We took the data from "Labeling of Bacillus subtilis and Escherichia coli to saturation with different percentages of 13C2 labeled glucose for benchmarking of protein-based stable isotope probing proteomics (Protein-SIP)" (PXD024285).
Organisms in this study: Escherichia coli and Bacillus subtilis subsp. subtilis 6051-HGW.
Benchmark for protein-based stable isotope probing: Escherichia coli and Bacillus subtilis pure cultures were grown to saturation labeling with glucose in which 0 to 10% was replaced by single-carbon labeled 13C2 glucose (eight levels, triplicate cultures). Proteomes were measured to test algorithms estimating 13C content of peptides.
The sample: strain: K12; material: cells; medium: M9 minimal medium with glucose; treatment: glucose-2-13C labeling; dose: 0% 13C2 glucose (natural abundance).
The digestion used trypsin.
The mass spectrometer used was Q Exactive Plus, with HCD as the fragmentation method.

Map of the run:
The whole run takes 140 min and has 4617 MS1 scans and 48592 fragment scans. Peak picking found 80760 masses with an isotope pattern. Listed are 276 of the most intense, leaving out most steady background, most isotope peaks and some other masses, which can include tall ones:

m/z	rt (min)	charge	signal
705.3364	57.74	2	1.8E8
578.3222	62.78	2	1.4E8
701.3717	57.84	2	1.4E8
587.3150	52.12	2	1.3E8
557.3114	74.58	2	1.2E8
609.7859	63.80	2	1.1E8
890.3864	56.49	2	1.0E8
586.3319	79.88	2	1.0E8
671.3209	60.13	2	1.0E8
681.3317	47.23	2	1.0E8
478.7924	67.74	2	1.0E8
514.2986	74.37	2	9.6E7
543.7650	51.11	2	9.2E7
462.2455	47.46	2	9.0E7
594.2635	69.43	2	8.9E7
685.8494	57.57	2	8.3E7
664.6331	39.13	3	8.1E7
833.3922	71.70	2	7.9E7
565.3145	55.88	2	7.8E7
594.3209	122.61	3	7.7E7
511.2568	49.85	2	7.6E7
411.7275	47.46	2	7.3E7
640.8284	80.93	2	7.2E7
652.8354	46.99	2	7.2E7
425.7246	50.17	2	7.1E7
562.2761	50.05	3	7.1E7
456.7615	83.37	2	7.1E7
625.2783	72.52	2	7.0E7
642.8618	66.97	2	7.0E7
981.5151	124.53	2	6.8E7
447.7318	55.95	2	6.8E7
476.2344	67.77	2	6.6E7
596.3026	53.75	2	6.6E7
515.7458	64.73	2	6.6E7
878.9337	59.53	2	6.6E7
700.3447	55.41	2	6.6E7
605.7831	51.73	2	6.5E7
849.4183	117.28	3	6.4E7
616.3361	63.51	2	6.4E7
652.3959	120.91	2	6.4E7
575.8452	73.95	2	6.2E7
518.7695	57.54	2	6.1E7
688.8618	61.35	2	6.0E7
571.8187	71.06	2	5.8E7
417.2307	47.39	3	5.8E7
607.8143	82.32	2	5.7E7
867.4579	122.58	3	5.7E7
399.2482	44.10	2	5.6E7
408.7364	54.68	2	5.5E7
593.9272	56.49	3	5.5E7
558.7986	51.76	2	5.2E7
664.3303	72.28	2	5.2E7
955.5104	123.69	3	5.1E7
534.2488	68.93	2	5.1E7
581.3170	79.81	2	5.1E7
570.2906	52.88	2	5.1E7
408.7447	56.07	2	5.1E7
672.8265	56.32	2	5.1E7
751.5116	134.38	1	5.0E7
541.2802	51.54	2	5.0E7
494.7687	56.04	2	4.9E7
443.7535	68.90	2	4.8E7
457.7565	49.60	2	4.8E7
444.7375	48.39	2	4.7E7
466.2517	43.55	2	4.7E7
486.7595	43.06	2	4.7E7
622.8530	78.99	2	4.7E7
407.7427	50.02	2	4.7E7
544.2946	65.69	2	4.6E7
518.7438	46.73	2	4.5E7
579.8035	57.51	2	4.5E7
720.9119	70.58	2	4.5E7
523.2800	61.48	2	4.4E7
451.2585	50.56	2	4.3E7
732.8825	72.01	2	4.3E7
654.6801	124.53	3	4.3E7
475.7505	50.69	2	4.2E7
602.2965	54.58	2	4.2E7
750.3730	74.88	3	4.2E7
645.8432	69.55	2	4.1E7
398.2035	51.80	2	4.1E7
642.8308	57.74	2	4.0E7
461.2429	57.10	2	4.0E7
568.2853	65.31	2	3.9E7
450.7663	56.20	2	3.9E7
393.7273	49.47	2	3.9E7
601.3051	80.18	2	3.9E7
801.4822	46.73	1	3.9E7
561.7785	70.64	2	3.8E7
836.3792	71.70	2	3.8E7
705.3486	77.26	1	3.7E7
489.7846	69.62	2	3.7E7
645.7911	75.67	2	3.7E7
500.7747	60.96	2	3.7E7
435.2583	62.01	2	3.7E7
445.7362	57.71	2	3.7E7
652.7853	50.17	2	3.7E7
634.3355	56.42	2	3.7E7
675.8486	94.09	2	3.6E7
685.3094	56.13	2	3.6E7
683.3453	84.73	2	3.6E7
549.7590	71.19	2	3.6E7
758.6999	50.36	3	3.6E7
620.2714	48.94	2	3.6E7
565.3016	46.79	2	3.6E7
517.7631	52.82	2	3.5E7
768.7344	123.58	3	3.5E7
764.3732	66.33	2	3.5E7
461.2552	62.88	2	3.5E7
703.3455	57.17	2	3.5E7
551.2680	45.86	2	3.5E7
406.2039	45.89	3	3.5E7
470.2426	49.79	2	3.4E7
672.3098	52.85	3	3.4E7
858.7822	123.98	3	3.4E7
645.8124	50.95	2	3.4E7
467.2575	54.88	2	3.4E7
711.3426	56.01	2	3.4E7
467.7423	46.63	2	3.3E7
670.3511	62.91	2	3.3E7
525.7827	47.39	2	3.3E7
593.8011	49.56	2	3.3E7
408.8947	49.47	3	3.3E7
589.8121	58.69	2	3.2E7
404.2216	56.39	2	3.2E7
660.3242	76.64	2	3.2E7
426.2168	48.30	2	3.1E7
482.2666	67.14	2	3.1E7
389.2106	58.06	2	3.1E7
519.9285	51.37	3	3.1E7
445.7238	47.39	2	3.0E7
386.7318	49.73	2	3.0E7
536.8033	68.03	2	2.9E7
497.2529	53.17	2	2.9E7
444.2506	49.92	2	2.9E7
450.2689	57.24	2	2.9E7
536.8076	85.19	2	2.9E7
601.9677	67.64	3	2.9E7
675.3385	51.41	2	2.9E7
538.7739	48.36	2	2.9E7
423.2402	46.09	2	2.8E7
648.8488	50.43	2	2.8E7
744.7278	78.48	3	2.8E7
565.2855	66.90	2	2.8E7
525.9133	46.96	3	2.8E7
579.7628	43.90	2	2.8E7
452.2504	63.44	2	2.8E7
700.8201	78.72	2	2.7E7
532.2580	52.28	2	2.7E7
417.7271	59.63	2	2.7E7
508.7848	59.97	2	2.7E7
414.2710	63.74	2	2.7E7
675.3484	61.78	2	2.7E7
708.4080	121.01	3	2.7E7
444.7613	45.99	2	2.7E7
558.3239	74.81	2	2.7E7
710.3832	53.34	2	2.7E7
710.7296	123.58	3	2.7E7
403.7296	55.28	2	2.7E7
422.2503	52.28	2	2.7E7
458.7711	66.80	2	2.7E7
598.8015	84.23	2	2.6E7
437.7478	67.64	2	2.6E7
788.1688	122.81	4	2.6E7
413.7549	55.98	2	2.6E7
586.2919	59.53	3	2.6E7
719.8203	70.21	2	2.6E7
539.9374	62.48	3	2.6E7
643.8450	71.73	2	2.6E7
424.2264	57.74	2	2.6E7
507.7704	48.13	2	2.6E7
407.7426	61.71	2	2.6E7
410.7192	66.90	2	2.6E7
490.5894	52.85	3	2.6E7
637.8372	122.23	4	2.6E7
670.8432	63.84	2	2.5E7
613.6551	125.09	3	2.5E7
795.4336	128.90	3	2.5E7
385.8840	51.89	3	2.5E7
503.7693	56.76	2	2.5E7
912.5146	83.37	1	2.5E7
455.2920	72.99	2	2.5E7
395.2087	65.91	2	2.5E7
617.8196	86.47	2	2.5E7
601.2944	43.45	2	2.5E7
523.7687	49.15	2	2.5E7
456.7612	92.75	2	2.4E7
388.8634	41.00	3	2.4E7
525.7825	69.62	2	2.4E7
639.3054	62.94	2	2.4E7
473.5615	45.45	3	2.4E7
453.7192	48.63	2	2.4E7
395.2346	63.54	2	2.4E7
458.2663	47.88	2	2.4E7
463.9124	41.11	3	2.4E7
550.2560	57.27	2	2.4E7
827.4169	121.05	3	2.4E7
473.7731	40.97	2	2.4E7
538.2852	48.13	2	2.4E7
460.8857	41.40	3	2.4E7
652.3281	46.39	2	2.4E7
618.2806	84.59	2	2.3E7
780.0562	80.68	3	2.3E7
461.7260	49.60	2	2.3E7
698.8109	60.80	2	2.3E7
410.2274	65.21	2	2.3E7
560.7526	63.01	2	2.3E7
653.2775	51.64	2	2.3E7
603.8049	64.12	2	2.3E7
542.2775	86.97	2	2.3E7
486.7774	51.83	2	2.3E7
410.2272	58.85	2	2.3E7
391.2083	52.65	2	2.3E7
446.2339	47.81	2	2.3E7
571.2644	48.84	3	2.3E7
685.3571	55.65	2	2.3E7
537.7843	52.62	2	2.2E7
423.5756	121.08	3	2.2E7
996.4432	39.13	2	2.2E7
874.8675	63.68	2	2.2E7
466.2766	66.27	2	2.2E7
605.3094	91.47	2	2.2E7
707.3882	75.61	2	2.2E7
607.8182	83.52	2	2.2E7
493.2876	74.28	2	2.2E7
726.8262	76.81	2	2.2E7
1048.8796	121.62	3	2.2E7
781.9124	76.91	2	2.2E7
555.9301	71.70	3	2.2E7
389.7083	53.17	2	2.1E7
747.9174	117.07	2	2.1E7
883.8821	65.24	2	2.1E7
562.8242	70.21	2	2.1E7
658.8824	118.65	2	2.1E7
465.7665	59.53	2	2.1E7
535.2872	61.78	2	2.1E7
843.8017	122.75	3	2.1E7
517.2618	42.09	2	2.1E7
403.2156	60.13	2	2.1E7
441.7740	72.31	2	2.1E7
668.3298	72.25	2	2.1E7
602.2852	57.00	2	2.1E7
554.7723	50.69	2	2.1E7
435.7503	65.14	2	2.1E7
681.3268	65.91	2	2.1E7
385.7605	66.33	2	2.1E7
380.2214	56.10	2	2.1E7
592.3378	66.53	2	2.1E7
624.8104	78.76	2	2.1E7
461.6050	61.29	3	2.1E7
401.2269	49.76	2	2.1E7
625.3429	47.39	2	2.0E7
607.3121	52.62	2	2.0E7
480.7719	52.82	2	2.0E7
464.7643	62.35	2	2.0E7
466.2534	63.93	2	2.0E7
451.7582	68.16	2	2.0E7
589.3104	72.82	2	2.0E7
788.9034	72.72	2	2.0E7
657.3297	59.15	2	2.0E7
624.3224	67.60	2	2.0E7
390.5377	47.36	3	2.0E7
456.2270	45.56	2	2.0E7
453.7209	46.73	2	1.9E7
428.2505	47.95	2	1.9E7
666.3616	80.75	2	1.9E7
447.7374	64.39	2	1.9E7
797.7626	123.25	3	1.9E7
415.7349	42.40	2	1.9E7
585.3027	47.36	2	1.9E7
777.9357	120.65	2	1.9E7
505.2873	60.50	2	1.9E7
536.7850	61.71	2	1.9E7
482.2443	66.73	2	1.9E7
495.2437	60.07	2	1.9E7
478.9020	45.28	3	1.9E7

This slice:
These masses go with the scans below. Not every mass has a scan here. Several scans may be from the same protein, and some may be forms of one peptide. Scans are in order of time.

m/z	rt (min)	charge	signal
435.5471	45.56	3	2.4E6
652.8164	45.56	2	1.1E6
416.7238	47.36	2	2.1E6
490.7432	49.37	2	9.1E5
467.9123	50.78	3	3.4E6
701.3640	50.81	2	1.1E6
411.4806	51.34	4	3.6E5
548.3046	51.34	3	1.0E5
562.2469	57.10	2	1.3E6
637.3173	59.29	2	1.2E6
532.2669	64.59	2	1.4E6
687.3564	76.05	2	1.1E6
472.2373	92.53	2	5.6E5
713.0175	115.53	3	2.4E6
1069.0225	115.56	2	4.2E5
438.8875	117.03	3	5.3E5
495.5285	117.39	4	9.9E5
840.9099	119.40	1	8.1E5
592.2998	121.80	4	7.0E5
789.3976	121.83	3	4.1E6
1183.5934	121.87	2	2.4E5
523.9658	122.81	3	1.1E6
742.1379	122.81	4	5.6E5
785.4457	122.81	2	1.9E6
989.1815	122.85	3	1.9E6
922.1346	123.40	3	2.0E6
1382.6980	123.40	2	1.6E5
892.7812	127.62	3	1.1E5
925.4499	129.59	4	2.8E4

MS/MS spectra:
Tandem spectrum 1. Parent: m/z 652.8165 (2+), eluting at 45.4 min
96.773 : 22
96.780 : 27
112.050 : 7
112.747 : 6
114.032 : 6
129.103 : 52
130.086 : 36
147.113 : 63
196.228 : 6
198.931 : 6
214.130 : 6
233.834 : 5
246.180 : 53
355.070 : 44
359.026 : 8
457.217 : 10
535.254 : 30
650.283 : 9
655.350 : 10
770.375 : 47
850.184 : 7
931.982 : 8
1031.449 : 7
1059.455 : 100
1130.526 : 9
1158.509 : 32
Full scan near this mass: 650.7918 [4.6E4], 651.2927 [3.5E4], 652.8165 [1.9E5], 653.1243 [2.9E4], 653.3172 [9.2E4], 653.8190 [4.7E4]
ID: GRQDVVDC(+57.02)EVK (confidence 99%)
Protein: Protein YhfA (yhfA, P0ADX3)
Peak assignments:
1059.455 b9
147.113 y1
246.180 y2
129.103 y1-18
770.375 b7
130.086 y1-17
1158.509 b10
535.254 y4
655.350 b6
457.217 b4
650.283 y5
1130.526 a10
214.130 b2

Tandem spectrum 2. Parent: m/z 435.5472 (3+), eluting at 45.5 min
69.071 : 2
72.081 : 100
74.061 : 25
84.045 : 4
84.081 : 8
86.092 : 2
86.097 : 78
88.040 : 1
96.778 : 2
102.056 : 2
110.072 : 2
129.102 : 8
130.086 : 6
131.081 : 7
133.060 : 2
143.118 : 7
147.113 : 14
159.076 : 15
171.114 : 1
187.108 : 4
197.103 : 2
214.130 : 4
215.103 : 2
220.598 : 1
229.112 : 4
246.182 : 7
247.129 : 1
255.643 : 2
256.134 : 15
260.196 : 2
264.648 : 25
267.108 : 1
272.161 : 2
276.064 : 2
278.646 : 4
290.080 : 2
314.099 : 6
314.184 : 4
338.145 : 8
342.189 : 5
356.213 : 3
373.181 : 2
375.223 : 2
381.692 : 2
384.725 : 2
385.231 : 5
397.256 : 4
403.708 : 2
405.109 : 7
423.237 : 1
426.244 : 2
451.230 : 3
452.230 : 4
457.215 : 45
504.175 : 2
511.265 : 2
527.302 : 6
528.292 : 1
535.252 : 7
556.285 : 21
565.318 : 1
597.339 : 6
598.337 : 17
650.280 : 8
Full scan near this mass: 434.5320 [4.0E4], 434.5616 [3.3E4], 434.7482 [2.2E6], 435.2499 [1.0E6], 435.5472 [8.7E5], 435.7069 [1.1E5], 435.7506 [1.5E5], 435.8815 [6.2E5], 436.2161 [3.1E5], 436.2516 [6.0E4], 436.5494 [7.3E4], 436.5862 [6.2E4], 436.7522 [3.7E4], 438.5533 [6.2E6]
Same neutral mass as scan 1, in a different charge state and at about the same time. Recurring here: scan 1's b2, b4, y1, y2, y4 and y5.
ID: GRQDVVDC(+57.02)EVK (confidence 99%)
Protein: Protein YhfA (yhfA, P0ADX3)
Peak assignments:
72.081 V immonium
457.215 b4
74.061 y1^2
556.285 b5
147.113 y1
129.102 y1-18
650.280 y5
84.081 K-17 immonium
246.182 y2
405.109 int DC(+57.02)E
535.252 y4
130.086 y1-17
342.189 b3
278.646 b5^2
84.045 E-18 immonium
229.112 b4^2
214.130 b2
187.108 int DV-28
102.056 E immonium
290.080 int C(+57.02)E
197.103 b2-17
276.064 int DC(+57.02)
504.175 int VDC(+57.02)E
375.223 y3
215.103 int DV
88.040 D immonium
528.292 a5
220.598 b4-17^2

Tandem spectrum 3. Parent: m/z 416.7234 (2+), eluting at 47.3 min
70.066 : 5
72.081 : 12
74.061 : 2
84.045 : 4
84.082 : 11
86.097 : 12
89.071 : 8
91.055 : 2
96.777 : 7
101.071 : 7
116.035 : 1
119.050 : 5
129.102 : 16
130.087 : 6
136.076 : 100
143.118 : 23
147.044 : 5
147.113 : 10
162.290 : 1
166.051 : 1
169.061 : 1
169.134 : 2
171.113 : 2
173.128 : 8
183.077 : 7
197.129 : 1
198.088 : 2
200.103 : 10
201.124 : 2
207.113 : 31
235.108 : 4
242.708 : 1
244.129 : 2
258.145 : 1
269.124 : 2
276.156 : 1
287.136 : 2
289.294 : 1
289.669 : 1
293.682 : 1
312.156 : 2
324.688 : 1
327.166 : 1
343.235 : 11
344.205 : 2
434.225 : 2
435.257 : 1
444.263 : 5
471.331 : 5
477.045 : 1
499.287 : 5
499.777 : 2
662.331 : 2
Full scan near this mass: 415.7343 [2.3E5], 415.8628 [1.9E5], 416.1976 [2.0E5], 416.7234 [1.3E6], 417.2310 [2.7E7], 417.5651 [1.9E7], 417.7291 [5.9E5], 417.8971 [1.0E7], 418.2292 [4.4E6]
ID: AVDLSAEK (confidence 65%)
Protein: Protein YhfA (yhfA, P0ADX3), if the peptide is right
Peak assignments:
143.118 a2
129.102 y1-18
86.097 L/I immonium
72.081 V immonium
84.082 K-17 immonium
147.113 y1
130.087 y1-17
84.045 E-18 immonium
171.113 b2
662.331 y6
434.225 y4
258.145 a3
276.156 y2

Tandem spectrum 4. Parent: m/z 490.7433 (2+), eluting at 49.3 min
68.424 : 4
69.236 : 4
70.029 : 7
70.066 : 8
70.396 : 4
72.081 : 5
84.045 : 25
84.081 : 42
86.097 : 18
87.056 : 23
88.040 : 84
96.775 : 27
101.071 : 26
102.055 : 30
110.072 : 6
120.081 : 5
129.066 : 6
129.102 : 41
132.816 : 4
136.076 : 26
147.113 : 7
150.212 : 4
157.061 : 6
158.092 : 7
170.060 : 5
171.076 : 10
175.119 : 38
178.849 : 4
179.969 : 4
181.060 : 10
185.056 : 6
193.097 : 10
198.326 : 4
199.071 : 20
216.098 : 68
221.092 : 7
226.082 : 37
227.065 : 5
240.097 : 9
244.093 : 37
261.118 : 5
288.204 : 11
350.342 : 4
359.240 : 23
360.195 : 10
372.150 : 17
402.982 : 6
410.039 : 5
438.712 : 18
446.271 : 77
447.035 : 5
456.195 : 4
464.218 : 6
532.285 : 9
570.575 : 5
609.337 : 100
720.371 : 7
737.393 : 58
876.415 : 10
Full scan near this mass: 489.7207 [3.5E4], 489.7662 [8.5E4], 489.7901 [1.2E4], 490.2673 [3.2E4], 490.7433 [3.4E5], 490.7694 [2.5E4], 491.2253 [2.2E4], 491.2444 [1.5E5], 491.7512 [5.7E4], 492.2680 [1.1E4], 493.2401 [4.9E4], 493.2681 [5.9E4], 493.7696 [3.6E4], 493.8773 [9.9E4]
ID: NEQYSALR (confidence 99%)
Protein: Phosphoenolpyruvate carboxylase (ppc, P00864)
Peak assignments:
609.337 y5
446.271 y4
216.098 a2
737.393 y6
175.119 y1
226.082 b2-18
244.093 b2
102.055 E immonium
101.071 Q immonium
136.076 Y immonium
84.045 E-18 immonium
87.056 a1
359.240 y3
86.097 L/I immonium
372.150 b3
288.204 y2
360.195 y6-18^2
720.371 y6-17
158.092 y1-17
227.065 b2-17

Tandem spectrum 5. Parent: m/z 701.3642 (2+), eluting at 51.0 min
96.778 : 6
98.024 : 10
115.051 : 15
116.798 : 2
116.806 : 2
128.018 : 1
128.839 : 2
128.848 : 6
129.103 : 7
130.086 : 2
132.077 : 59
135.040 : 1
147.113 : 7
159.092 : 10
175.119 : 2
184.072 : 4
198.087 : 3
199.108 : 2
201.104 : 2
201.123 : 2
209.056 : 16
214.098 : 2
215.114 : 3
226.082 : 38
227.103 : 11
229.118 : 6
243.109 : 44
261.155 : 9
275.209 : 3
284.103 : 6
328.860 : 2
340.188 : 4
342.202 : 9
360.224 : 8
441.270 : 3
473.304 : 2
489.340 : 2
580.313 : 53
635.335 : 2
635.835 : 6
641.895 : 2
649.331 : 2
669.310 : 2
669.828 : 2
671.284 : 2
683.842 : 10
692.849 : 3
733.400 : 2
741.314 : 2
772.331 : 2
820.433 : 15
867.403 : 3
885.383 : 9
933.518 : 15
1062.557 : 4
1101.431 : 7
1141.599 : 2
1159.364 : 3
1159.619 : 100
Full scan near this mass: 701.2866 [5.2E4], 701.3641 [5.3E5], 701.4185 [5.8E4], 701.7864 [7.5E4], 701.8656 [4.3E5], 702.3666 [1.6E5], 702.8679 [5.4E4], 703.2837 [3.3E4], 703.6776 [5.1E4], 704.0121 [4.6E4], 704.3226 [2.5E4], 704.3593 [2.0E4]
ID: NQPELSEDTIKK (confidence 99%)
Protein: Phosphoenolpyruvate carboxylase (ppc, P00864)
Peak assignments:
1159.619 y10
580.313 y10^2
243.109 b2
226.082 b2-17
933.518 y8
820.433 y7
227.103 int PE
129.103 y1-18
147.113 y1
635.835 y11-17^2
1062.557 y9
340.188 int PEL
692.849 parent-17^2
215.114 a2
275.209 y2
1141.599 y10-18
201.123 int LS
199.108 int PE-28
733.400 y6
669.310 b6
489.340 y4
671.284 int PELSED
635.335 y11-18^2
130.086 y1-17

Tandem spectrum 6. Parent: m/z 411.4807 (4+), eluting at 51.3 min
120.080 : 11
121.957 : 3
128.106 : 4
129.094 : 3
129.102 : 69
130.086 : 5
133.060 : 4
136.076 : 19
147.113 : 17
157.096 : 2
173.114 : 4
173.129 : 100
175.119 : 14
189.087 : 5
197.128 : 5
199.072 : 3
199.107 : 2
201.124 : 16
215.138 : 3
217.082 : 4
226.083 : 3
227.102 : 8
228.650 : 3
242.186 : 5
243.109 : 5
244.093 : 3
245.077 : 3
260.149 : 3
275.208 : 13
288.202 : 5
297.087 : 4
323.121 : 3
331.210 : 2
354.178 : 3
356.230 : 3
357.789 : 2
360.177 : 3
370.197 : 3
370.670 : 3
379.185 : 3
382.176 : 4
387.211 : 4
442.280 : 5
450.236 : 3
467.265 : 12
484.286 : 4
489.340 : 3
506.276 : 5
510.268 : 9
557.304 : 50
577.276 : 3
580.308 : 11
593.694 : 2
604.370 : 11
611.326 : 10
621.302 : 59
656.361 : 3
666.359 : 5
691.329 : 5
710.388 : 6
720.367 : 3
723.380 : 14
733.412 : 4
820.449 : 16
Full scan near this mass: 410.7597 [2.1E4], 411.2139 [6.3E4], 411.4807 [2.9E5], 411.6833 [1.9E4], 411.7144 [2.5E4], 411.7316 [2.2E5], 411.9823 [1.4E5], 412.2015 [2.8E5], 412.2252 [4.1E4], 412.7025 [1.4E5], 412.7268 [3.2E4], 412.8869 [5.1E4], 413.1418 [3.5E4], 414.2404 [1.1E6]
Compared with scan 5, the neutral mass is about 241.18 Da heavier. Recurring here: scan 5's y1, y2, y4, y6, y7 and y10^2. Moved by the same mass: that scan's b2 to 484.286 (b4 here).
ID: LKNQPELSEDTIKK (confidence 99%)
Protein: Phosphoenolpyruvate carboxylase (ppc, P00864)
Peak assignments:
129.102 y1-18
147.113 y1
820.449 y7
275.208 y2
467.265 y8^2
580.308 y10^2
604.370 y5
710.388 b6
130.086 y1-17
242.186 b2
733.412 y6
387.211 y10^3
484.286 b4
489.340 y4
356.230 b3

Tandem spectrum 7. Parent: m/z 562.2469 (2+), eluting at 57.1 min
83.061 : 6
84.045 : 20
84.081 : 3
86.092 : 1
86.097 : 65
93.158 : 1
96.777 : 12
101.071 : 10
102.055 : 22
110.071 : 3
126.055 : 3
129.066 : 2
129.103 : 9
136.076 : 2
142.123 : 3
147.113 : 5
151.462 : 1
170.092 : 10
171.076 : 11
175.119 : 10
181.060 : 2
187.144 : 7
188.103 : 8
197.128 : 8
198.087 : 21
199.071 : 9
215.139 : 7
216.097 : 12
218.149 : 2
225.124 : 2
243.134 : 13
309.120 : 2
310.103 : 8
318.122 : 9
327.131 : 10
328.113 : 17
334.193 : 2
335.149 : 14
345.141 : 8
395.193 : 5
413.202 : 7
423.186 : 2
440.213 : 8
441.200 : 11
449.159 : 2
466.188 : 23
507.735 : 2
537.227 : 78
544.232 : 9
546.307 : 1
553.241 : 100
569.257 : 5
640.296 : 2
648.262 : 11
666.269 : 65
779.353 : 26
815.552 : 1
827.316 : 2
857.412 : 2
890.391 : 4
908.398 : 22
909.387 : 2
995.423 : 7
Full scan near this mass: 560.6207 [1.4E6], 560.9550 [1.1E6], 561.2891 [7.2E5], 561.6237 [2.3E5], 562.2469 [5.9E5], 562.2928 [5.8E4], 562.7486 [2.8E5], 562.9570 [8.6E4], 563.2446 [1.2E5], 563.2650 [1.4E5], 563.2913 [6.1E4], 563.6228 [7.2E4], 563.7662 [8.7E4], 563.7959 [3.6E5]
ID: QSELEAMC(+57.02)R (confidence 99%)
Protein: Phosphoenolpyruvate carboxylase (ppc, P00864)
Peak assignments:
553.241 parent-18^2
537.227 y4
666.269 y5
86.097 L/I immonium
779.353 y6
466.188 y3
908.398 y7
102.055 E immonium
198.087 b2-18
84.045 E-18 immonium
328.113 b3-17
335.149 y2
243.134 int EL
216.097 b2
648.262 y5-18
441.200 b4-17
327.131 b3-18
175.119 y1
101.071 a1
318.122 y2-17
199.071 b2-17
440.213 b4-18
188.103 a2
345.141 b3
215.139 int EL-28
995.423 y8
569.257 b5-18
890.391 y7-18
449.159 y3-17
640.296 b6-18
225.124 int EL-18

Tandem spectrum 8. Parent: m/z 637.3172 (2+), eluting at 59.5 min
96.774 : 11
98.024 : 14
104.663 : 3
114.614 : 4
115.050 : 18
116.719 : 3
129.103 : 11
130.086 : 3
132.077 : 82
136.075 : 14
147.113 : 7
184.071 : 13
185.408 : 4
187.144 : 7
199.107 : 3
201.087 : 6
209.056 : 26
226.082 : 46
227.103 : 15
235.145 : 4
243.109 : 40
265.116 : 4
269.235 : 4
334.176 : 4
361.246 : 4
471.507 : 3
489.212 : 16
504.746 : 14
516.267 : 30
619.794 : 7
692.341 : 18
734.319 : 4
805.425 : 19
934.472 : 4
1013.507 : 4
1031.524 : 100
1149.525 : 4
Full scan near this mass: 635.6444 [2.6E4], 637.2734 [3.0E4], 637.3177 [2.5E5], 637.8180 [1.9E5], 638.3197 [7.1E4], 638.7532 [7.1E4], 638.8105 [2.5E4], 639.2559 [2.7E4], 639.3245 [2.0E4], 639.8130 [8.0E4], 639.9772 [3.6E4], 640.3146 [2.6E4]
Relative to scan 5, this peptide measures about 128.09 Da lighter. The peaks in common include scan 5's b2 and y1. Moved by the same mass: that scan's y4 to 361.246 (y3 here), y7 to 692.341 (y6 here), y8 to 805.425 (y7 here), y9 to 934.472 (y8 here), y10 to 1031.524 (y9 here).
ID: NQPELSEDTIK (confidence 99%)
Protein: Phosphoenolpyruvate carboxylase (ppc, P00864)
Peak assignments:
1031.524 y9
226.082 b2-17
243.109 b2
516.267 y9^2
805.425 y7
692.341 y6
227.103 int PE
129.103 y1-18
147.113 y1
934.472 y8
1013.507 y9-18
361.246 y3
199.107 int PE-28
130.086 y1-17

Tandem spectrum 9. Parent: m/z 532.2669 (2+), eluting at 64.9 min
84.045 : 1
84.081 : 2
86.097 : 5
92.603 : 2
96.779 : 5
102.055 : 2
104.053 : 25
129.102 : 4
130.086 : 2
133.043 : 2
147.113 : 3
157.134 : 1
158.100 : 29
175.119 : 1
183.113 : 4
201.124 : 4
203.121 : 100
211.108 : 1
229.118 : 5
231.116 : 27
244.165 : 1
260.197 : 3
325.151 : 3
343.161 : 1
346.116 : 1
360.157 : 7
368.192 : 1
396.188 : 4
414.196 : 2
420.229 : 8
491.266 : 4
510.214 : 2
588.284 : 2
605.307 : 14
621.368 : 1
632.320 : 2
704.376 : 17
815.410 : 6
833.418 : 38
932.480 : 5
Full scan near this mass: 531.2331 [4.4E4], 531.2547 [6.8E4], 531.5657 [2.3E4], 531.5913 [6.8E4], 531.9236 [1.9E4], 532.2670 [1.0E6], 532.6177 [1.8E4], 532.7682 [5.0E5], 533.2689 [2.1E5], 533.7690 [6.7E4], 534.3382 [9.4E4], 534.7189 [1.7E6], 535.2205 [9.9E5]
ID: MVEVNAC(+57.02)LK (confidence 99%)
Protein: Phosphoenolpyruvate carboxylase (ppc, P00864)
Peak assignments:
203.121 a2
833.418 y7
231.116 b2
104.053 M immonium
704.376 y6
605.307 y5
420.229 y3
360.157 b3
815.410 y7-18
229.118 int VE
932.480 y8
86.097 L/I immonium
491.266 y4
129.102 y1-18
201.124 int VE-28
147.113 y1
325.151 int EVN-18
260.197 y2
130.086 y1-17
588.284 y5-17
414.196 int EVNA
84.081 K-17 immonium
133.043 C(cam) immonium
102.055 E immonium
346.116 int NAC(+57.02)
84.045 E-18 immonium
343.161 int EVN
211.108 int VE-18

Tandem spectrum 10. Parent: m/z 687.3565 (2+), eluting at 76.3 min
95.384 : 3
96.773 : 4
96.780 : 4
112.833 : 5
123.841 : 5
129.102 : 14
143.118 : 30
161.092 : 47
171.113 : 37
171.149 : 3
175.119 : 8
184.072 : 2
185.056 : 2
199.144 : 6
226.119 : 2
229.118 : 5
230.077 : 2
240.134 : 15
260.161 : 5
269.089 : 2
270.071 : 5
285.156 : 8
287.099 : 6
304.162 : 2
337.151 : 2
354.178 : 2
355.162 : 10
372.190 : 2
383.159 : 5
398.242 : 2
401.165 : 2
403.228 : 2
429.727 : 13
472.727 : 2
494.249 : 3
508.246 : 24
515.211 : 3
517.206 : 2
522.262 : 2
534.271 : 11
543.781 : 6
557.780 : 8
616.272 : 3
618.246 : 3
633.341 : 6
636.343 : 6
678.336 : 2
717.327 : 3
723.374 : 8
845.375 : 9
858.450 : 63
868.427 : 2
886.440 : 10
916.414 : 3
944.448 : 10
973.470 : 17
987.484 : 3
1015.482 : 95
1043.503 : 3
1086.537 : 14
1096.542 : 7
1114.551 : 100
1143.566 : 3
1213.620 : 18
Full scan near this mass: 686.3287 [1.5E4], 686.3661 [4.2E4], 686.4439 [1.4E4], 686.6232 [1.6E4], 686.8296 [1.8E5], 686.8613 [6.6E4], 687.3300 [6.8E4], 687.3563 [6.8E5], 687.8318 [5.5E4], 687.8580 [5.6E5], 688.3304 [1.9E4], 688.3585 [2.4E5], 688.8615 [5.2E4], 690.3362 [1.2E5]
ID: AVNITHSYEVVAA (confidence 99%)
Protein: Protein YhfA (yhfA, P0ADX3)
Peak assignments:
1114.551 b10
1015.482 b9
858.450 a8
161.092 y2
171.113 b2
143.118 a2
508.246 b9^2
1213.620 b11
886.440 b8
285.156 b3
557.780 b10^2
723.374 b7
1096.542 b10-18
199.144 int VV
636.343 b6
260.161 y3
229.118 int EV
987.484 a9
171.149 int VV-28
868.427 b8-18
517.206 int HSYE
398.242 b4

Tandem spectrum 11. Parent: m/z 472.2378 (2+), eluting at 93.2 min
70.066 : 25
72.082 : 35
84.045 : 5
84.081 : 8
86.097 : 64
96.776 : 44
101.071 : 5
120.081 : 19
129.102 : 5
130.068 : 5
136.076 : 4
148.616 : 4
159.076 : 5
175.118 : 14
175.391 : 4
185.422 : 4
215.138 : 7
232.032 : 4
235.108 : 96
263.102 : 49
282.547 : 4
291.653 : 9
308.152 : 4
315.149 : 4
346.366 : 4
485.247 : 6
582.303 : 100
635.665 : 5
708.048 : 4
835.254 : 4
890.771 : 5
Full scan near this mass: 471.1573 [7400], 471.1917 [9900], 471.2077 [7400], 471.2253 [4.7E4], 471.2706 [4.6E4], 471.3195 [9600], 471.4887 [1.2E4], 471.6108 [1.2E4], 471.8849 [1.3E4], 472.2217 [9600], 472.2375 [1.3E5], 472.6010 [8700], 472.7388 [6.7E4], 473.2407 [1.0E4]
ID: DFVPYFR (confidence 90%)
Protein: Phosphoenolpyruvate carboxylase (ppc, P00864)
Peak assignments:
582.303 y4
235.108 a2
263.102 b2
72.082 V immonium
70.066 P immonium
120.081 F immonium
175.118 y1
291.653 y4^2
485.247 y3
136.076 Y immonium

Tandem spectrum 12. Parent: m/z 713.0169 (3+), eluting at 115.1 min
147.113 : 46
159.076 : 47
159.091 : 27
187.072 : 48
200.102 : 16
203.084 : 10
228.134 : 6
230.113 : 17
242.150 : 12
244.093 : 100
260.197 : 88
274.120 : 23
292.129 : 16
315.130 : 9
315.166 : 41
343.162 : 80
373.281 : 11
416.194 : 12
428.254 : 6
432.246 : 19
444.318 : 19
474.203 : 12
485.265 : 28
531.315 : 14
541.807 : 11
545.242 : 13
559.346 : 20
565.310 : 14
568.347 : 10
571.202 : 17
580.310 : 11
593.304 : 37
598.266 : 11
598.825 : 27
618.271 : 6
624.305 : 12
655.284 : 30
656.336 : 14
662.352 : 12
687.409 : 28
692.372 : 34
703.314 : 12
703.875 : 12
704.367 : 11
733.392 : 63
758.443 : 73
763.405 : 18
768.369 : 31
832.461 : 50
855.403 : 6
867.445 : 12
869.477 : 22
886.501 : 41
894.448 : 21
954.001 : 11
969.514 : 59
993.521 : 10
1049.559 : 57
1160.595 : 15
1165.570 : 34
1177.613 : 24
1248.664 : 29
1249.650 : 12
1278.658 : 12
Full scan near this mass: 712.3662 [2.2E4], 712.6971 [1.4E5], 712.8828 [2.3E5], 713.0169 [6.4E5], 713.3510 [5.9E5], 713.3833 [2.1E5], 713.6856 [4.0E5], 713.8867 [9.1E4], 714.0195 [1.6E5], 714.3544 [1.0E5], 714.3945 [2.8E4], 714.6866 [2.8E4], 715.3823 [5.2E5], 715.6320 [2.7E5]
ID: DAGVMAASWAQYQAQDALIK (confidence 99%)
Protein: Phosphoenolpyruvate carboxylase (ppc, P00864)
Peak assignments:
244.093 b3
260.197 y2
343.162 b4
758.443 y7
1049.559 y9
187.072 b2
159.076 a2
147.113 y1
315.166 a4
886.501 y8
1248.664 y11
687.409 y6
159.091 W immonium
1177.613 y10
274.120 int SW
869.477 y8-17
559.346 y5
444.318 y4
230.113 int AAS
200.102 int AQ
292.129 int QY
1160.595 y10-17
545.242 b6
703.314 b8
416.194 int AASW
474.203 b5
373.281 y3
580.310 y10-18^2
598.266 b7-18
203.084 int MA
315.130 int AQD
228.134 int AGV

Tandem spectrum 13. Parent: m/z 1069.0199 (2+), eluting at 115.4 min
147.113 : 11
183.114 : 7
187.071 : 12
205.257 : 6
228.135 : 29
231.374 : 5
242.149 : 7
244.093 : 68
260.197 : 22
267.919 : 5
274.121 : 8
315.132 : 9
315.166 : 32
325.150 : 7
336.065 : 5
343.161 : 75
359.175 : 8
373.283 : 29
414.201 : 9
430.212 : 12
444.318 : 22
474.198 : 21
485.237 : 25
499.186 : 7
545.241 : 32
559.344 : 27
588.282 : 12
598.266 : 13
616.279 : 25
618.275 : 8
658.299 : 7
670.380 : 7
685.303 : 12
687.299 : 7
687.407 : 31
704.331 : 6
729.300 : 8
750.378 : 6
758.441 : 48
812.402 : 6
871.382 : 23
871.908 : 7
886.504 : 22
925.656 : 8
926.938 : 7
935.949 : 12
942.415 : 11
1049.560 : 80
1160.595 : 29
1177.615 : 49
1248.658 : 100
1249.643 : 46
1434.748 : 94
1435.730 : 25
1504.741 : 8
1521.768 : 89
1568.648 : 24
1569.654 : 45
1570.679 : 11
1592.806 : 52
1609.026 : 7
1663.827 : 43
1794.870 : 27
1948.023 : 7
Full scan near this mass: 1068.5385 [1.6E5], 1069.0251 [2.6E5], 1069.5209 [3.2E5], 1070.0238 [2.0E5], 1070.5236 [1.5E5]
The same neutral mass as scan 12, at another charge and at about the same time. The peaks in common include scan 12's y4, y5, y6, y7, y8, y9, y10 and y11.
ID: DAGVMAASWAQYQAQDALIK (confidence 99%)
Protein: Phosphoenolpyruvate carboxylase (ppc, P00864)
Peak assignments:
1248.658 y11
1434.748 y12
1521.768 y13
1049.560 y9
343.161 b4
244.093 b3
1592.806 y14
1177.615 y10
758.441 y7
1663.827 y15
545.241 b6
315.166 a4
687.407 y6
373.283 y3
1160.595 y10-17
228.135 int AGV
1794.870 y16
559.344 y5
616.279 b7
871.382 b9-18
444.318 y4
886.504 y8
260.197 y2
474.198 b5
598.266 b7-18
685.303 b8-18
187.071 b2
588.282 a7
147.113 y1
942.415 b10-18
315.132 int AQD
1504.741 y13-17
274.121 int SW
359.175 int AGVM
670.380 y6-17
325.150 b4-18

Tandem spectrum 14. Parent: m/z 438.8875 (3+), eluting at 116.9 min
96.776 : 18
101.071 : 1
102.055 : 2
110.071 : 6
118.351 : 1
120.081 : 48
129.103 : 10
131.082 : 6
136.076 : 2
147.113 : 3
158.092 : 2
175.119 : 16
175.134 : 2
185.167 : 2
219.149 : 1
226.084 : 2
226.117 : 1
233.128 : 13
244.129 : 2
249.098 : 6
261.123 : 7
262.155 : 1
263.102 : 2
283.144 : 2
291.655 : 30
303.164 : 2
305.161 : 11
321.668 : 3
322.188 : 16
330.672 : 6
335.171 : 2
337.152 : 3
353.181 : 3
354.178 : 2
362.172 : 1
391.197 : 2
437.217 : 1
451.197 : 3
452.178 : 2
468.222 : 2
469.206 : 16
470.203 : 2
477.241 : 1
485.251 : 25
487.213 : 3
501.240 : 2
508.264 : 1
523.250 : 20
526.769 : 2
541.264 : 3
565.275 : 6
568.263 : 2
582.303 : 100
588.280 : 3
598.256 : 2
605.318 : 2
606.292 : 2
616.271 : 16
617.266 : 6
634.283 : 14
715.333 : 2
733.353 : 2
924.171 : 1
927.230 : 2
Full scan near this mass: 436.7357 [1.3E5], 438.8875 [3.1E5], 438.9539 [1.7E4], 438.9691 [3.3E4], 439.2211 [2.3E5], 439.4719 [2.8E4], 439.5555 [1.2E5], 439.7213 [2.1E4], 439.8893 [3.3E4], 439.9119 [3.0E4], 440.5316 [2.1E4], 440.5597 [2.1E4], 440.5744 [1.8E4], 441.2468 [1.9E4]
Against scan 11, the neutral mass is about 371.18 Da heavier. The peaks in common include that scan's y1, y3, y4 and y4^2. Moved by the same mass: that scan's b2 to 634.283 (b5 here).
ID: ENKDFVPYFR (confidence 99%)
Protein: Phosphoenolpyruvate carboxylase (ppc, P00864)
Peak assignments:
582.303 y4
120.081 F immonium
291.655 y4^2
485.251 y3
616.271 b5-18
175.119 y1
322.188 y2
469.206 b4-18
634.283 b5
233.128 int PY-28
305.161 y2-17
261.123 int PY
565.275 y4-17
487.213 b4
606.292 a5
158.092 y1-17
263.102 int DF
226.084 b2-18
468.222 y3-17
102.055 a1
136.076 Y immonium
391.197 int KDF
283.144 y4-17^2
354.178 b3-18
733.353 b6
244.129 int KD
362.172 int DFV

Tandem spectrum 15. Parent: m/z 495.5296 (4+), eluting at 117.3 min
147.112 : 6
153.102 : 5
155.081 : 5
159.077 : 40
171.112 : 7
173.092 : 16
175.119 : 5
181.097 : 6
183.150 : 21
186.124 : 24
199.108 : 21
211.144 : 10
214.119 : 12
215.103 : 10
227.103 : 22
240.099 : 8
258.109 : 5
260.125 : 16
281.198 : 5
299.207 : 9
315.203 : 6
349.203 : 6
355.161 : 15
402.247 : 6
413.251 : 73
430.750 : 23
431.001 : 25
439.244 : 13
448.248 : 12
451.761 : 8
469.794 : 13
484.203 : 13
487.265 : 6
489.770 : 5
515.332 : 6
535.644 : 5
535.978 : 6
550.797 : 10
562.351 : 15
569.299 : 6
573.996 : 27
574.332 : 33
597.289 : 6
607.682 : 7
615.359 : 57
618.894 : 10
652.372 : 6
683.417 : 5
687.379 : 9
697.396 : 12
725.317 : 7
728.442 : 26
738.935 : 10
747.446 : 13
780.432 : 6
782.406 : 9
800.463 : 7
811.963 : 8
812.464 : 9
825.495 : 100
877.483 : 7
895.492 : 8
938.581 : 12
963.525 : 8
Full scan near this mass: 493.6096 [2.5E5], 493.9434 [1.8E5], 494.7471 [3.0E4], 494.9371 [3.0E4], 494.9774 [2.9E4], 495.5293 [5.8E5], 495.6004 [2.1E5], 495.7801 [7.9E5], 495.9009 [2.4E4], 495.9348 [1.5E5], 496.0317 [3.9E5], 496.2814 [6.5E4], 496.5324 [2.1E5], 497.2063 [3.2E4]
ID: SATPEQELGKLPLGSRPAK (confidence 99%)
Protein: Phosphoenolpyruvate carboxylase (ppc, P00864)
Peak assignments:
825.495 y8
413.251 y8^2
615.359 y6
159.077 b2
574.332 y16^3+i
573.996 y16^3
728.442 y7
431.001 y16^4+i
186.124 int GK
430.750 y16^4
227.103 int PE
199.108 int TP
183.150 int LP-28
260.125 b3
173.092 int AT
562.351 y11^2
355.161 int PEQ
484.203 int PEQE
469.794 y9^2
747.446 y14^2
938.581 y9
618.894 y12^2
211.144 int LP
738.935 y14-17^2
299.207 int LGK
812.464 y15^2+i
240.099 int EQ-18
811.963 y15^2
607.682 y17^3
171.112 int LG
725.317 b7-18
597.289 int PEQEL
181.097 int TP-18
569.299 b11-17^2
315.203 y3
147.112 y1
258.109 int EQ
683.417 y13^2
155.081 int AT-18
Likely interfering peptide: AEAIHYIGDLVQR (3+), giving y1 175.119, y3 402.247, y4 515.332, y6 687.379, y7 800.463, y8 963.525

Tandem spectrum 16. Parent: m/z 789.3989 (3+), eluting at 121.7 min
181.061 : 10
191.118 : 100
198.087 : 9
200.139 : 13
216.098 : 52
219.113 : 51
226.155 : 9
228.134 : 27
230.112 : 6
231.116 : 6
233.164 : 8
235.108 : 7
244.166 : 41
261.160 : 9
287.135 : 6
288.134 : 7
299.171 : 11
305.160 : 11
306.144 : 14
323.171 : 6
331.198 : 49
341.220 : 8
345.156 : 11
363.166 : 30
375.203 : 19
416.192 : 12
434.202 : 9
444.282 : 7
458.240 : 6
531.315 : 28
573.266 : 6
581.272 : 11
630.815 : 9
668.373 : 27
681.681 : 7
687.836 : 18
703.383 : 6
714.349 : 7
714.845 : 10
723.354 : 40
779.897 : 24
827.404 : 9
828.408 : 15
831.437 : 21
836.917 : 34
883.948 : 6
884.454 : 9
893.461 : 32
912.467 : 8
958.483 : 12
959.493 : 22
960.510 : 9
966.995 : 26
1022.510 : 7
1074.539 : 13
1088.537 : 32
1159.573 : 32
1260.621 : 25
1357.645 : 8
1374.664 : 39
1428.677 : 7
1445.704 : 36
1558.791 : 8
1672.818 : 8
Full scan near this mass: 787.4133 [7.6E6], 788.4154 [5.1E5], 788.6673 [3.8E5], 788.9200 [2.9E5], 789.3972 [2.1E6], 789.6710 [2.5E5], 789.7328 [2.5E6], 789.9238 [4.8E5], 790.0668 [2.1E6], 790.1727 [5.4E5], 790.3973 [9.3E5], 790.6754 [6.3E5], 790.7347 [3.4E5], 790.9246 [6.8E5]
ID: AFSQFLNLANTAEQYHSISPK (confidence 99%)
Protein: Phosphoenolpyruvate carboxylase (ppc, P00864)
Peak assignments:
191.118 a2
216.098 int SQ
219.113 b2
331.198 y3
244.166 y2
723.354 y13^2
1374.664 y12
1445.704 y13
836.917 y15^2
1088.537 y9
893.461 y16^2
1159.573 y10
363.166 int FSQ
531.315 y5
228.134 int LN
668.373 y6
966.995 y17^2
1260.621 y11
779.897 y14^2
959.493 y8
831.437 y7
375.203 int FLN
687.836 y12^2
828.408 y15-17^2
306.144 b3
200.139 int LN-28
1074.539 y19^2
416.192 b4-18
958.483 y17-17^2
345.156 int FSQ-18
299.171 int NLA
581.272 b5
714.845 y13-17^2
198.087 int SQ-18
884.454 y16-18^2
434.202 b4
630.815 y11^2
261.160 int FL
226.155 y2-18
233.164 int FL-28
341.220 int LNL
1672.818 y15
1357.645 y12-17
1558.791 y14
444.282 y4
1428.677 y13-17
714.349 y13-18^2
235.108 int FS
288.134 b3-18
1022.510 y18-17^2
287.135 int ANT

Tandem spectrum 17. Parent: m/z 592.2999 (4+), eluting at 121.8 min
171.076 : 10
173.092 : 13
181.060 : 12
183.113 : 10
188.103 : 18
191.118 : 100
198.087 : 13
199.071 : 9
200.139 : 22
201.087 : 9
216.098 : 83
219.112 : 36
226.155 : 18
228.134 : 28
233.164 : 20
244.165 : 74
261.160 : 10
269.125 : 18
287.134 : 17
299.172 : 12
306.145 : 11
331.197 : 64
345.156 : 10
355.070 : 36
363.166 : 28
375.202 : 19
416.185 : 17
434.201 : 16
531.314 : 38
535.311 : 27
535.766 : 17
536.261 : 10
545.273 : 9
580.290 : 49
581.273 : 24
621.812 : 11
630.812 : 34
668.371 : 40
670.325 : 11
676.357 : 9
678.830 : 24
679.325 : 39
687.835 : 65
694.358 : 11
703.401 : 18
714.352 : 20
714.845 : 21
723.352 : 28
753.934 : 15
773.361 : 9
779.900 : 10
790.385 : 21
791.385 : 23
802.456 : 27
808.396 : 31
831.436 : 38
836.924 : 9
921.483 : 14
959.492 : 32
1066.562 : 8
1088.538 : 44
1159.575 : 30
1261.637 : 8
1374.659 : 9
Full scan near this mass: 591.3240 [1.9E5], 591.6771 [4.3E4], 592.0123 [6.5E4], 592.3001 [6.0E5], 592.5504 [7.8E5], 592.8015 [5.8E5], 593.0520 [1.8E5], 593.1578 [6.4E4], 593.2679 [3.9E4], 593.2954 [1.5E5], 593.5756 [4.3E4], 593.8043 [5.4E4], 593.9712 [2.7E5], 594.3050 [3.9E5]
Same neutral mass as scan 16, in a different charge state and at about the same time. The peaks in common include scan 16's y9, y10, y11^2, y12, y12^2, y13^2, y14^2 and y15^2.
ID: AFSQFLNLANTAEQYHSISPK (confidence 99%)
Protein: Phosphoenolpyruvate carboxylase (ppc, P00864)
Peak assignments:
191.118 a2
216.098 int SQ
244.165 y2
687.835 y12^2
331.197 y3
580.290 y10^2
1088.538 y9
668.371 y6
679.325 y12-17^2
831.436 y7
531.314 y5
219.112 b2
630.812 y11^2
959.492 y8
808.396 b7
1159.575 y10
228.134 int LN
723.352 y13^2
363.166 int FSQ
678.830 y12-18^2
581.273 b5
200.139 int LN-28
714.845 y13-17^2
790.385 b7-18
233.164 int FL-28
714.352 y13-18^2
375.202 int FLN
269.125 int ANT-18
226.155 y2-18
188.103 int SQ-28
535.766 y9-18^2
287.134 int ANT
434.201 b4
921.483 b8
173.092 int TA
198.087 int SQ-18
299.172 int NLA
694.358 b6
306.145 b3
621.812 y11-18^2
345.156 int FSQ-18
536.261 y9-17^2
779.900 y14^2
261.160 int FL
1374.659 y12
201.087 int AE
836.924 y15^2

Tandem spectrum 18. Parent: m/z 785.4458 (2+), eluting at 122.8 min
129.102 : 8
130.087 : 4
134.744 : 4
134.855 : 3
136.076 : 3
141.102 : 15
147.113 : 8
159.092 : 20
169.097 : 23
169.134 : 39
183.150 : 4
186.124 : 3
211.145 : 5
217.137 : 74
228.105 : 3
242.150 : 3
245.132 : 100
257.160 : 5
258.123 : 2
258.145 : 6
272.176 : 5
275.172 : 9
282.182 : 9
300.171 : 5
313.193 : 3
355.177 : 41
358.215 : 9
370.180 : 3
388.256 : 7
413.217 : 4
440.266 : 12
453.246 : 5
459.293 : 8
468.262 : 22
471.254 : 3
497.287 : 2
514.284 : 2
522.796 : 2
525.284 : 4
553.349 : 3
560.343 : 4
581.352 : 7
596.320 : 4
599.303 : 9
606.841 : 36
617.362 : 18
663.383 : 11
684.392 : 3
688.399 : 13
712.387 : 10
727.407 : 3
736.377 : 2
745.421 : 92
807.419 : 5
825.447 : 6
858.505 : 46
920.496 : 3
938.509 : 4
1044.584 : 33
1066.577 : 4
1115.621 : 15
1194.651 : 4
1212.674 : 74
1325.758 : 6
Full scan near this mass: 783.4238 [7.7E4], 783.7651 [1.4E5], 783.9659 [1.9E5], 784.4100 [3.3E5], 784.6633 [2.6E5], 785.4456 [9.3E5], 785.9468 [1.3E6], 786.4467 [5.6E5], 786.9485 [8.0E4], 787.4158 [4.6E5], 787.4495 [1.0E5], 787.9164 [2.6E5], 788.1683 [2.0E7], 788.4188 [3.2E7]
ID: LMLPAWLGAGTALQK (confidence 99%)
Protein: Phosphoenolpyruvate carboxylase (ppc, P00864)
Peak assignments:
245.132 b2
745.421 y8
217.137 a2
1212.674 y12
858.505 y9
355.177 int PAW
606.841 y12^2
1044.584 y10
169.097 int PA
468.262 int LPAW
159.092 W immonium
617.362 y6
1115.621 y11
141.102 int PA-28
688.399 y7
663.383 y13^2
712.387 b6
282.182 int LPA
358.215 b3
275.172 y2
459.293 y4
147.113 y1
129.102 y1-18
388.256 y3
258.145 y2-17
1325.758 y13
211.145 int LP
272.176 int WL-28
257.160 y2-18
300.171 int WL
596.320 int PAWLGA
183.150 int LP-28
130.087 y1-17
560.343 y5
525.284 int PAWLG
684.392 a6
727.407 y8-18
242.150 int LQ
258.123 int AW
522.796 y10^2
514.284 y10-17^2

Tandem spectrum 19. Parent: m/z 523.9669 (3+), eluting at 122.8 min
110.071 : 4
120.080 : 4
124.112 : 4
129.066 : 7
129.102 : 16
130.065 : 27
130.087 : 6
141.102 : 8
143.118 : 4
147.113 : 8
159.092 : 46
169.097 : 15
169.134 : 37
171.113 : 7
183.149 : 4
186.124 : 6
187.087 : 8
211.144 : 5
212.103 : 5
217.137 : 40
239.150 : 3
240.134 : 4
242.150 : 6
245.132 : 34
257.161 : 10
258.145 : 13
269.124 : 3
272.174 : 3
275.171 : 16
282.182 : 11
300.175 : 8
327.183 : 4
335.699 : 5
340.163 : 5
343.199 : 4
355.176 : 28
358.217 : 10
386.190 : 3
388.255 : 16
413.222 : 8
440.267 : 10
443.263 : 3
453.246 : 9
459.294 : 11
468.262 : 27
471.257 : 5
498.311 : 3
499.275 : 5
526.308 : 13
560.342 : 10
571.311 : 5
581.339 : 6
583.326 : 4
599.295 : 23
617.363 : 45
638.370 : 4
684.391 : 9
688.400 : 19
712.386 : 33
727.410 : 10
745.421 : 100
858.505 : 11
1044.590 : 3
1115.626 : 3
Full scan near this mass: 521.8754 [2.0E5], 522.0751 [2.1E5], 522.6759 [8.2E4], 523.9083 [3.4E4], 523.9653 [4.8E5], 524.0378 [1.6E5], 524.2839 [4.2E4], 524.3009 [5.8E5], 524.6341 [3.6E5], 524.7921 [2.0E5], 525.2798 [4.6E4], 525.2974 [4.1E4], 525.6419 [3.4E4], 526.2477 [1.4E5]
Same neutral mass as scan 18, in a different charge state and at about the same time. Shared peaks include scan 18's y4, y5, y6, y7, y8, y9, y10 and y11.
ID: LMLPAWLGAGTALQK (confidence 99%)
Protein: Phosphoenolpyruvate carboxylase (ppc, P00864)
Peak assignments:
745.421 y8
159.092 W immonium
617.363 y6
217.137 a2
245.132 b2
712.386 b6
355.176 int PAW
468.262 int LPAW
688.400 y7
388.255 y3
129.102 y1-18
275.171 y2
169.097 int PA
258.145 y2-17
526.308 b5
858.505 y9
459.294 y4
282.182 int LPA
727.410 y8-18
257.161 y2-18
358.217 b3
560.342 y5
684.391 a6
147.113 y1
413.222 int MLPA
141.102 int PA-28
129.066 int GA
171.113 int LG
242.150 int LQ
130.087 y1-17
211.144 int LP
335.699 y7-18^2
343.199 int GTAL
183.149 int LP-28
143.118 int LG-28
498.311 a5
1044.590 y10
1115.626 y11

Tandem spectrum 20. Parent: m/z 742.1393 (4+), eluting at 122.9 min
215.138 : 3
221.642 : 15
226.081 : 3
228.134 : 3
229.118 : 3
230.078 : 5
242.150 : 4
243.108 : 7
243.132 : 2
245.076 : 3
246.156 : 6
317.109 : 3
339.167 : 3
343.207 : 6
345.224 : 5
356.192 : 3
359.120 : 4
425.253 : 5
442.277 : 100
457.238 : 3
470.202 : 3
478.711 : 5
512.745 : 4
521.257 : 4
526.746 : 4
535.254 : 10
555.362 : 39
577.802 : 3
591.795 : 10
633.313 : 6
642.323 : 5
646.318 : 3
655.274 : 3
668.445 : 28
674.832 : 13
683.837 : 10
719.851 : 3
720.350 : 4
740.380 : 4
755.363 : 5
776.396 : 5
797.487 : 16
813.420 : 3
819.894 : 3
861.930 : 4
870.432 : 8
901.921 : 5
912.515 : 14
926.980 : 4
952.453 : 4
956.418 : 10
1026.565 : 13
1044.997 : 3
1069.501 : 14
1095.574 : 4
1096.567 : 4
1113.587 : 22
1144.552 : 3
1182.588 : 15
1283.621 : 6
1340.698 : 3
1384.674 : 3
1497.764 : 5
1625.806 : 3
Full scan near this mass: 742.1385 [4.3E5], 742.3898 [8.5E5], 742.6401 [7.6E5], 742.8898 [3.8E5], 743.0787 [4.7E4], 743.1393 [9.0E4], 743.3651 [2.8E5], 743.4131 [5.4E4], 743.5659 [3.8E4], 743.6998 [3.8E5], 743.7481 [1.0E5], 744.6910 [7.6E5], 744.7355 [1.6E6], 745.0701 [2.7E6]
ID: AGNDANRQELLTTLQNLSNDELLPVAR (confidence 99%)
Protein: Phosphoenolpyruvate carboxylase (ppc, P00864)
Peak assignments:
442.277 y4
555.362 y5
668.445 y6
1113.587 y10
797.487 y7
1182.588 b11
221.642 y4^2
912.515 y8
1069.501 b10
1026.565 y9
535.254 b10^2
956.418 b9
591.795 b11^2
683.837 b13-18^2
870.432 b16^2
243.108 b3
246.156 y2
1283.621 b12
633.313 b12-18^2
425.253 y4-17
478.711 b9^2
345.224 y3
230.078 int ND
1497.764 b14
642.323 b12^2
926.980 b17^2
740.380 b14-18^2
861.930 b16-17^2
526.746 b10-17^2
1096.567 y10-17
242.150 int LQ
359.120 int NDE
1095.574 y10-18
356.192 int LQN
1625.806 b15
457.238 int TLQN
228.134 int NL
1384.674 b13
317.109 int SND
245.076 int DE
226.081 b3-17
470.202 b9-17^2
813.420 b15^2
215.138 int LT
243.132 int EL

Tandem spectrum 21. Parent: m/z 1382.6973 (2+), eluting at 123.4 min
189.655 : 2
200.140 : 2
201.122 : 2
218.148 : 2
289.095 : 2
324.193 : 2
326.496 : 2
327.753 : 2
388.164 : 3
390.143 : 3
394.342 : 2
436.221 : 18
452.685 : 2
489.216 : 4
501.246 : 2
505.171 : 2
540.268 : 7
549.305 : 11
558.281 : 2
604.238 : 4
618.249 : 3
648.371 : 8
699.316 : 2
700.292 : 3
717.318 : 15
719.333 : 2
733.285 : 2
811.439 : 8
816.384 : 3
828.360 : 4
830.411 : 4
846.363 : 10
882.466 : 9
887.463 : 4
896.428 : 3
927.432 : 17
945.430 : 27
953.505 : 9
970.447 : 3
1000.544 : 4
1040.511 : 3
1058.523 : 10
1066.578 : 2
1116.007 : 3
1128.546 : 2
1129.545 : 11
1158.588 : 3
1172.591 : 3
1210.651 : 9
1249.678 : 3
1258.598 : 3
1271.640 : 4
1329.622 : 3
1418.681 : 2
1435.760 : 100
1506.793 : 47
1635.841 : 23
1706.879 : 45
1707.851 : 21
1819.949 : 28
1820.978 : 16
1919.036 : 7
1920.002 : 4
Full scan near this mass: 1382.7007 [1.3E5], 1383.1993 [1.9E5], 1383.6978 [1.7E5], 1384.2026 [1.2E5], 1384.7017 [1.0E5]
ID: EVLDTC(+57.02)QVIAEAPQGSIAAYVISMAK (confidence 99%)
Protein: Phosphoenolpyruvate carboxylase (ppc, P00864)
Peak assignments:
1435.760 y14
1506.793 y15
1706.879 y17
1819.949 y18
945.430 b8
1635.841 y16
436.221 y4
927.432 b8-18
549.305 y5
1129.545 b10
846.363 b7
1058.523 b9
882.466 y8
953.505 y9
1210.651 y12
648.371 y6
811.439 y7
540.268 b5-18
1919.036 y19
828.360 b7-18
390.143 int TC(+57.02)Q
388.164 int C(+57.02)QV
1040.511 b9-18
1329.622 b12
700.292 b6-18
1258.598 b11
501.246 int C(+57.02)QVI
1066.578 y10
201.122 a2
558.281 b5
505.171 int DTC(+57.02)Q
289.095 int C(+57.02)Q
324.193 b3-18
200.140 y2-18
218.148 y2

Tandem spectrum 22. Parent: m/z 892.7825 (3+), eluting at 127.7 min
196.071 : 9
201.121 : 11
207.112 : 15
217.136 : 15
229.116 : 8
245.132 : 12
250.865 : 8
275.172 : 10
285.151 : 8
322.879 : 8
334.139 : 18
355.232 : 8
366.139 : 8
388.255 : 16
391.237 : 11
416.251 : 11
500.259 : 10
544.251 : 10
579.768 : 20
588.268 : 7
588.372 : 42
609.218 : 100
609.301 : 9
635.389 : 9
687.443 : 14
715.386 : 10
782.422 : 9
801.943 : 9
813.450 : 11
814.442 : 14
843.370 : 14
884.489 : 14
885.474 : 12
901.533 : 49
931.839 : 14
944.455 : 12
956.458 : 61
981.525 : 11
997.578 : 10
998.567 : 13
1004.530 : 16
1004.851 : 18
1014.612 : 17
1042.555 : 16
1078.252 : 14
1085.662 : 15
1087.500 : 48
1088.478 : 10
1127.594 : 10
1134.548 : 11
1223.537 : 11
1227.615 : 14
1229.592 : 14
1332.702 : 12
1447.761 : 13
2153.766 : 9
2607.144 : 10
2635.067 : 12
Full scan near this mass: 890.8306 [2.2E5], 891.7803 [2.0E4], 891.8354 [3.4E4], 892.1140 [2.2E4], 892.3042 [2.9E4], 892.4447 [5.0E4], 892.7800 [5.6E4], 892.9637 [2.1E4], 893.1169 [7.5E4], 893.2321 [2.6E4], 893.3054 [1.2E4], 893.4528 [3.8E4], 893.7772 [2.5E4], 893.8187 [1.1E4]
ID: APSPMEMVLMAAGGC(+57.02)SAIDVVSILQK selected as M+1 (confidence 90%)
Protein: Protein YhfA (yhfA, P0ADX3)
Peak assignments:
956.458 b9
901.533 y8
1087.500 b10
588.372 y5
1014.612 y9
388.255 y3
1085.662 y10
843.370 b8
687.443 y6
1229.592 b12
1332.702 y12
997.578 y9-17
275.172 y2
355.232 int ILQ

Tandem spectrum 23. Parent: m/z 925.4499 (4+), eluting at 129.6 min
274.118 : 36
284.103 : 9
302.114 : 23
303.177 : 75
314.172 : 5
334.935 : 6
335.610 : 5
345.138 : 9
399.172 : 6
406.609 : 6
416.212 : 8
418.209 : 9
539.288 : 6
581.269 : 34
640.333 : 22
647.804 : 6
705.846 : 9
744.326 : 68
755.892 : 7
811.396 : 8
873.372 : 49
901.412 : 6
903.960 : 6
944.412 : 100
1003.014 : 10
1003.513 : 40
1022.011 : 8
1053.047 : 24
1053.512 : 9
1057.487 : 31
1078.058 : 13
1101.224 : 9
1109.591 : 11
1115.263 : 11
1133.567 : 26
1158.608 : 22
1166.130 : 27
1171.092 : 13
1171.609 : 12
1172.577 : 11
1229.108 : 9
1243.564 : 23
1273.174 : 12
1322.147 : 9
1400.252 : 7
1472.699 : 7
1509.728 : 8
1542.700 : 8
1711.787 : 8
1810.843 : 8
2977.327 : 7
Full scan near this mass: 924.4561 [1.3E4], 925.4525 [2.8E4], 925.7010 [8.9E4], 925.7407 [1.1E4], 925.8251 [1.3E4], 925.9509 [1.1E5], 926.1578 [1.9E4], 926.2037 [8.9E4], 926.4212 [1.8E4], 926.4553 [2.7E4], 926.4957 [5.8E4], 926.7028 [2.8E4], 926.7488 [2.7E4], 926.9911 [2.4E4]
ID: DWPFFSTRLGMLEMVFAKADLWLAEYYDQR (confidence 90%)
Protein: Phosphoenolpyruvate carboxylase (ppc, P00864)
Peak assignments:
944.412 y7
303.177 y2
744.326 y5
873.372 y6
274.118 a2
581.269 y4
1057.487 y8
302.114 b2
1243.564 y9
1172.577 y19-17^2
284.103 b2-18
418.209 y3
1542.700 y12
1810.843 b15
1711.787 b14
399.172 b3
314.172 int LAE

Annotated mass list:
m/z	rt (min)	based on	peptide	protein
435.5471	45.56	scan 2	GRQDVVDC(+57.02)EVK	yhfA
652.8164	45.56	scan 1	GRQDVVDC(+57.02)EVK	yhfA
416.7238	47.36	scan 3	AVDLSAEK (uncertain)	yhfA, if the peptide is right
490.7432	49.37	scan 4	NEQYSALR	ppc
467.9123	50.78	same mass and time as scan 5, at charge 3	NQPELSEDTIKK	ppc
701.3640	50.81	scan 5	NQPELSEDTIKK	ppc
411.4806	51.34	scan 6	LKNQPELSEDTIKK	ppc
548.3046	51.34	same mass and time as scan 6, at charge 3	LKNQPELSEDTIKK	ppc
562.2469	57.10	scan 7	QSELEAMC(+57.02)R	ppc
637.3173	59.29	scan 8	NQPELSEDTIK	ppc
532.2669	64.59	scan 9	MVEVNAC(+57.02)LK	ppc
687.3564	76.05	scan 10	AVNITHSYEVVAA	yhfA
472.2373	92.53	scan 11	DFVPYFR	ppc
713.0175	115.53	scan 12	DAGVMAASWAQYQAQDALIK	ppc
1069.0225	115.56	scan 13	DAGVMAASWAQYQAQDALIK	ppc
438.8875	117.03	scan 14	ENKDFVPYFR	ppc
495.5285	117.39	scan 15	SATPEQELGKLPLGSRPAK	ppc
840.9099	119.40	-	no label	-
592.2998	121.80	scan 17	AFSQFLNLANTAEQYHSISPK	ppc
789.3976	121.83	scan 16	AFSQFLNLANTAEQYHSISPK	ppc
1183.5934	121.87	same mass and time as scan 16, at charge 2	AFSQFLNLANTAEQYHSISPK	ppc
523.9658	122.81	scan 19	LMLPAWLGAGTALQK	ppc
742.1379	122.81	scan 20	AGNDANRQELLTTLQNLSNDELLPVAR	ppc
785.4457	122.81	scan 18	LMLPAWLGAGTALQK	ppc
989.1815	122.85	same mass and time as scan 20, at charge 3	AGNDANRQELLTTLQNLSNDELLPVAR	ppc
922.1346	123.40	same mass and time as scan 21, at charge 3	EVLDTC(+57.02)QVIAEAPQGSIAAYVISMAK	ppc
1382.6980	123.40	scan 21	EVLDTC(+57.02)QVIAEAPQGSIAAYVISMAK	ppc
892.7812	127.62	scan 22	APSPMEMVLMAAGGC(+57.02)SAIDVVSILQK selected as M+1	yhfA
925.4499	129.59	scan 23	DWPFFSTRLGMLEMVFAKADLWLAEYYDQR	ppc

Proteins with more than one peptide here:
- Scans 1, 2, 10 and 22: 3 peptides of Protein YhfA (yhfA, P0ADX3). These scans cover residues 33-69 and 122-134 of its 134 residues. Scan 3 may belong here too.
- Scans 4, 5, 6, 7, 8, 9, 11, 12, 13, 14, 15, 16, 17, 18, 19, 20, 21 and 23: 15 peptides of Phosphoenolpyruvate carboxylase (ppc, P00864). These scans cover residues 2-9, 47-94, 111-124, 151-159, 453-478, 547-566, 674-702, 726-740 and 747-785 of its 883 residues.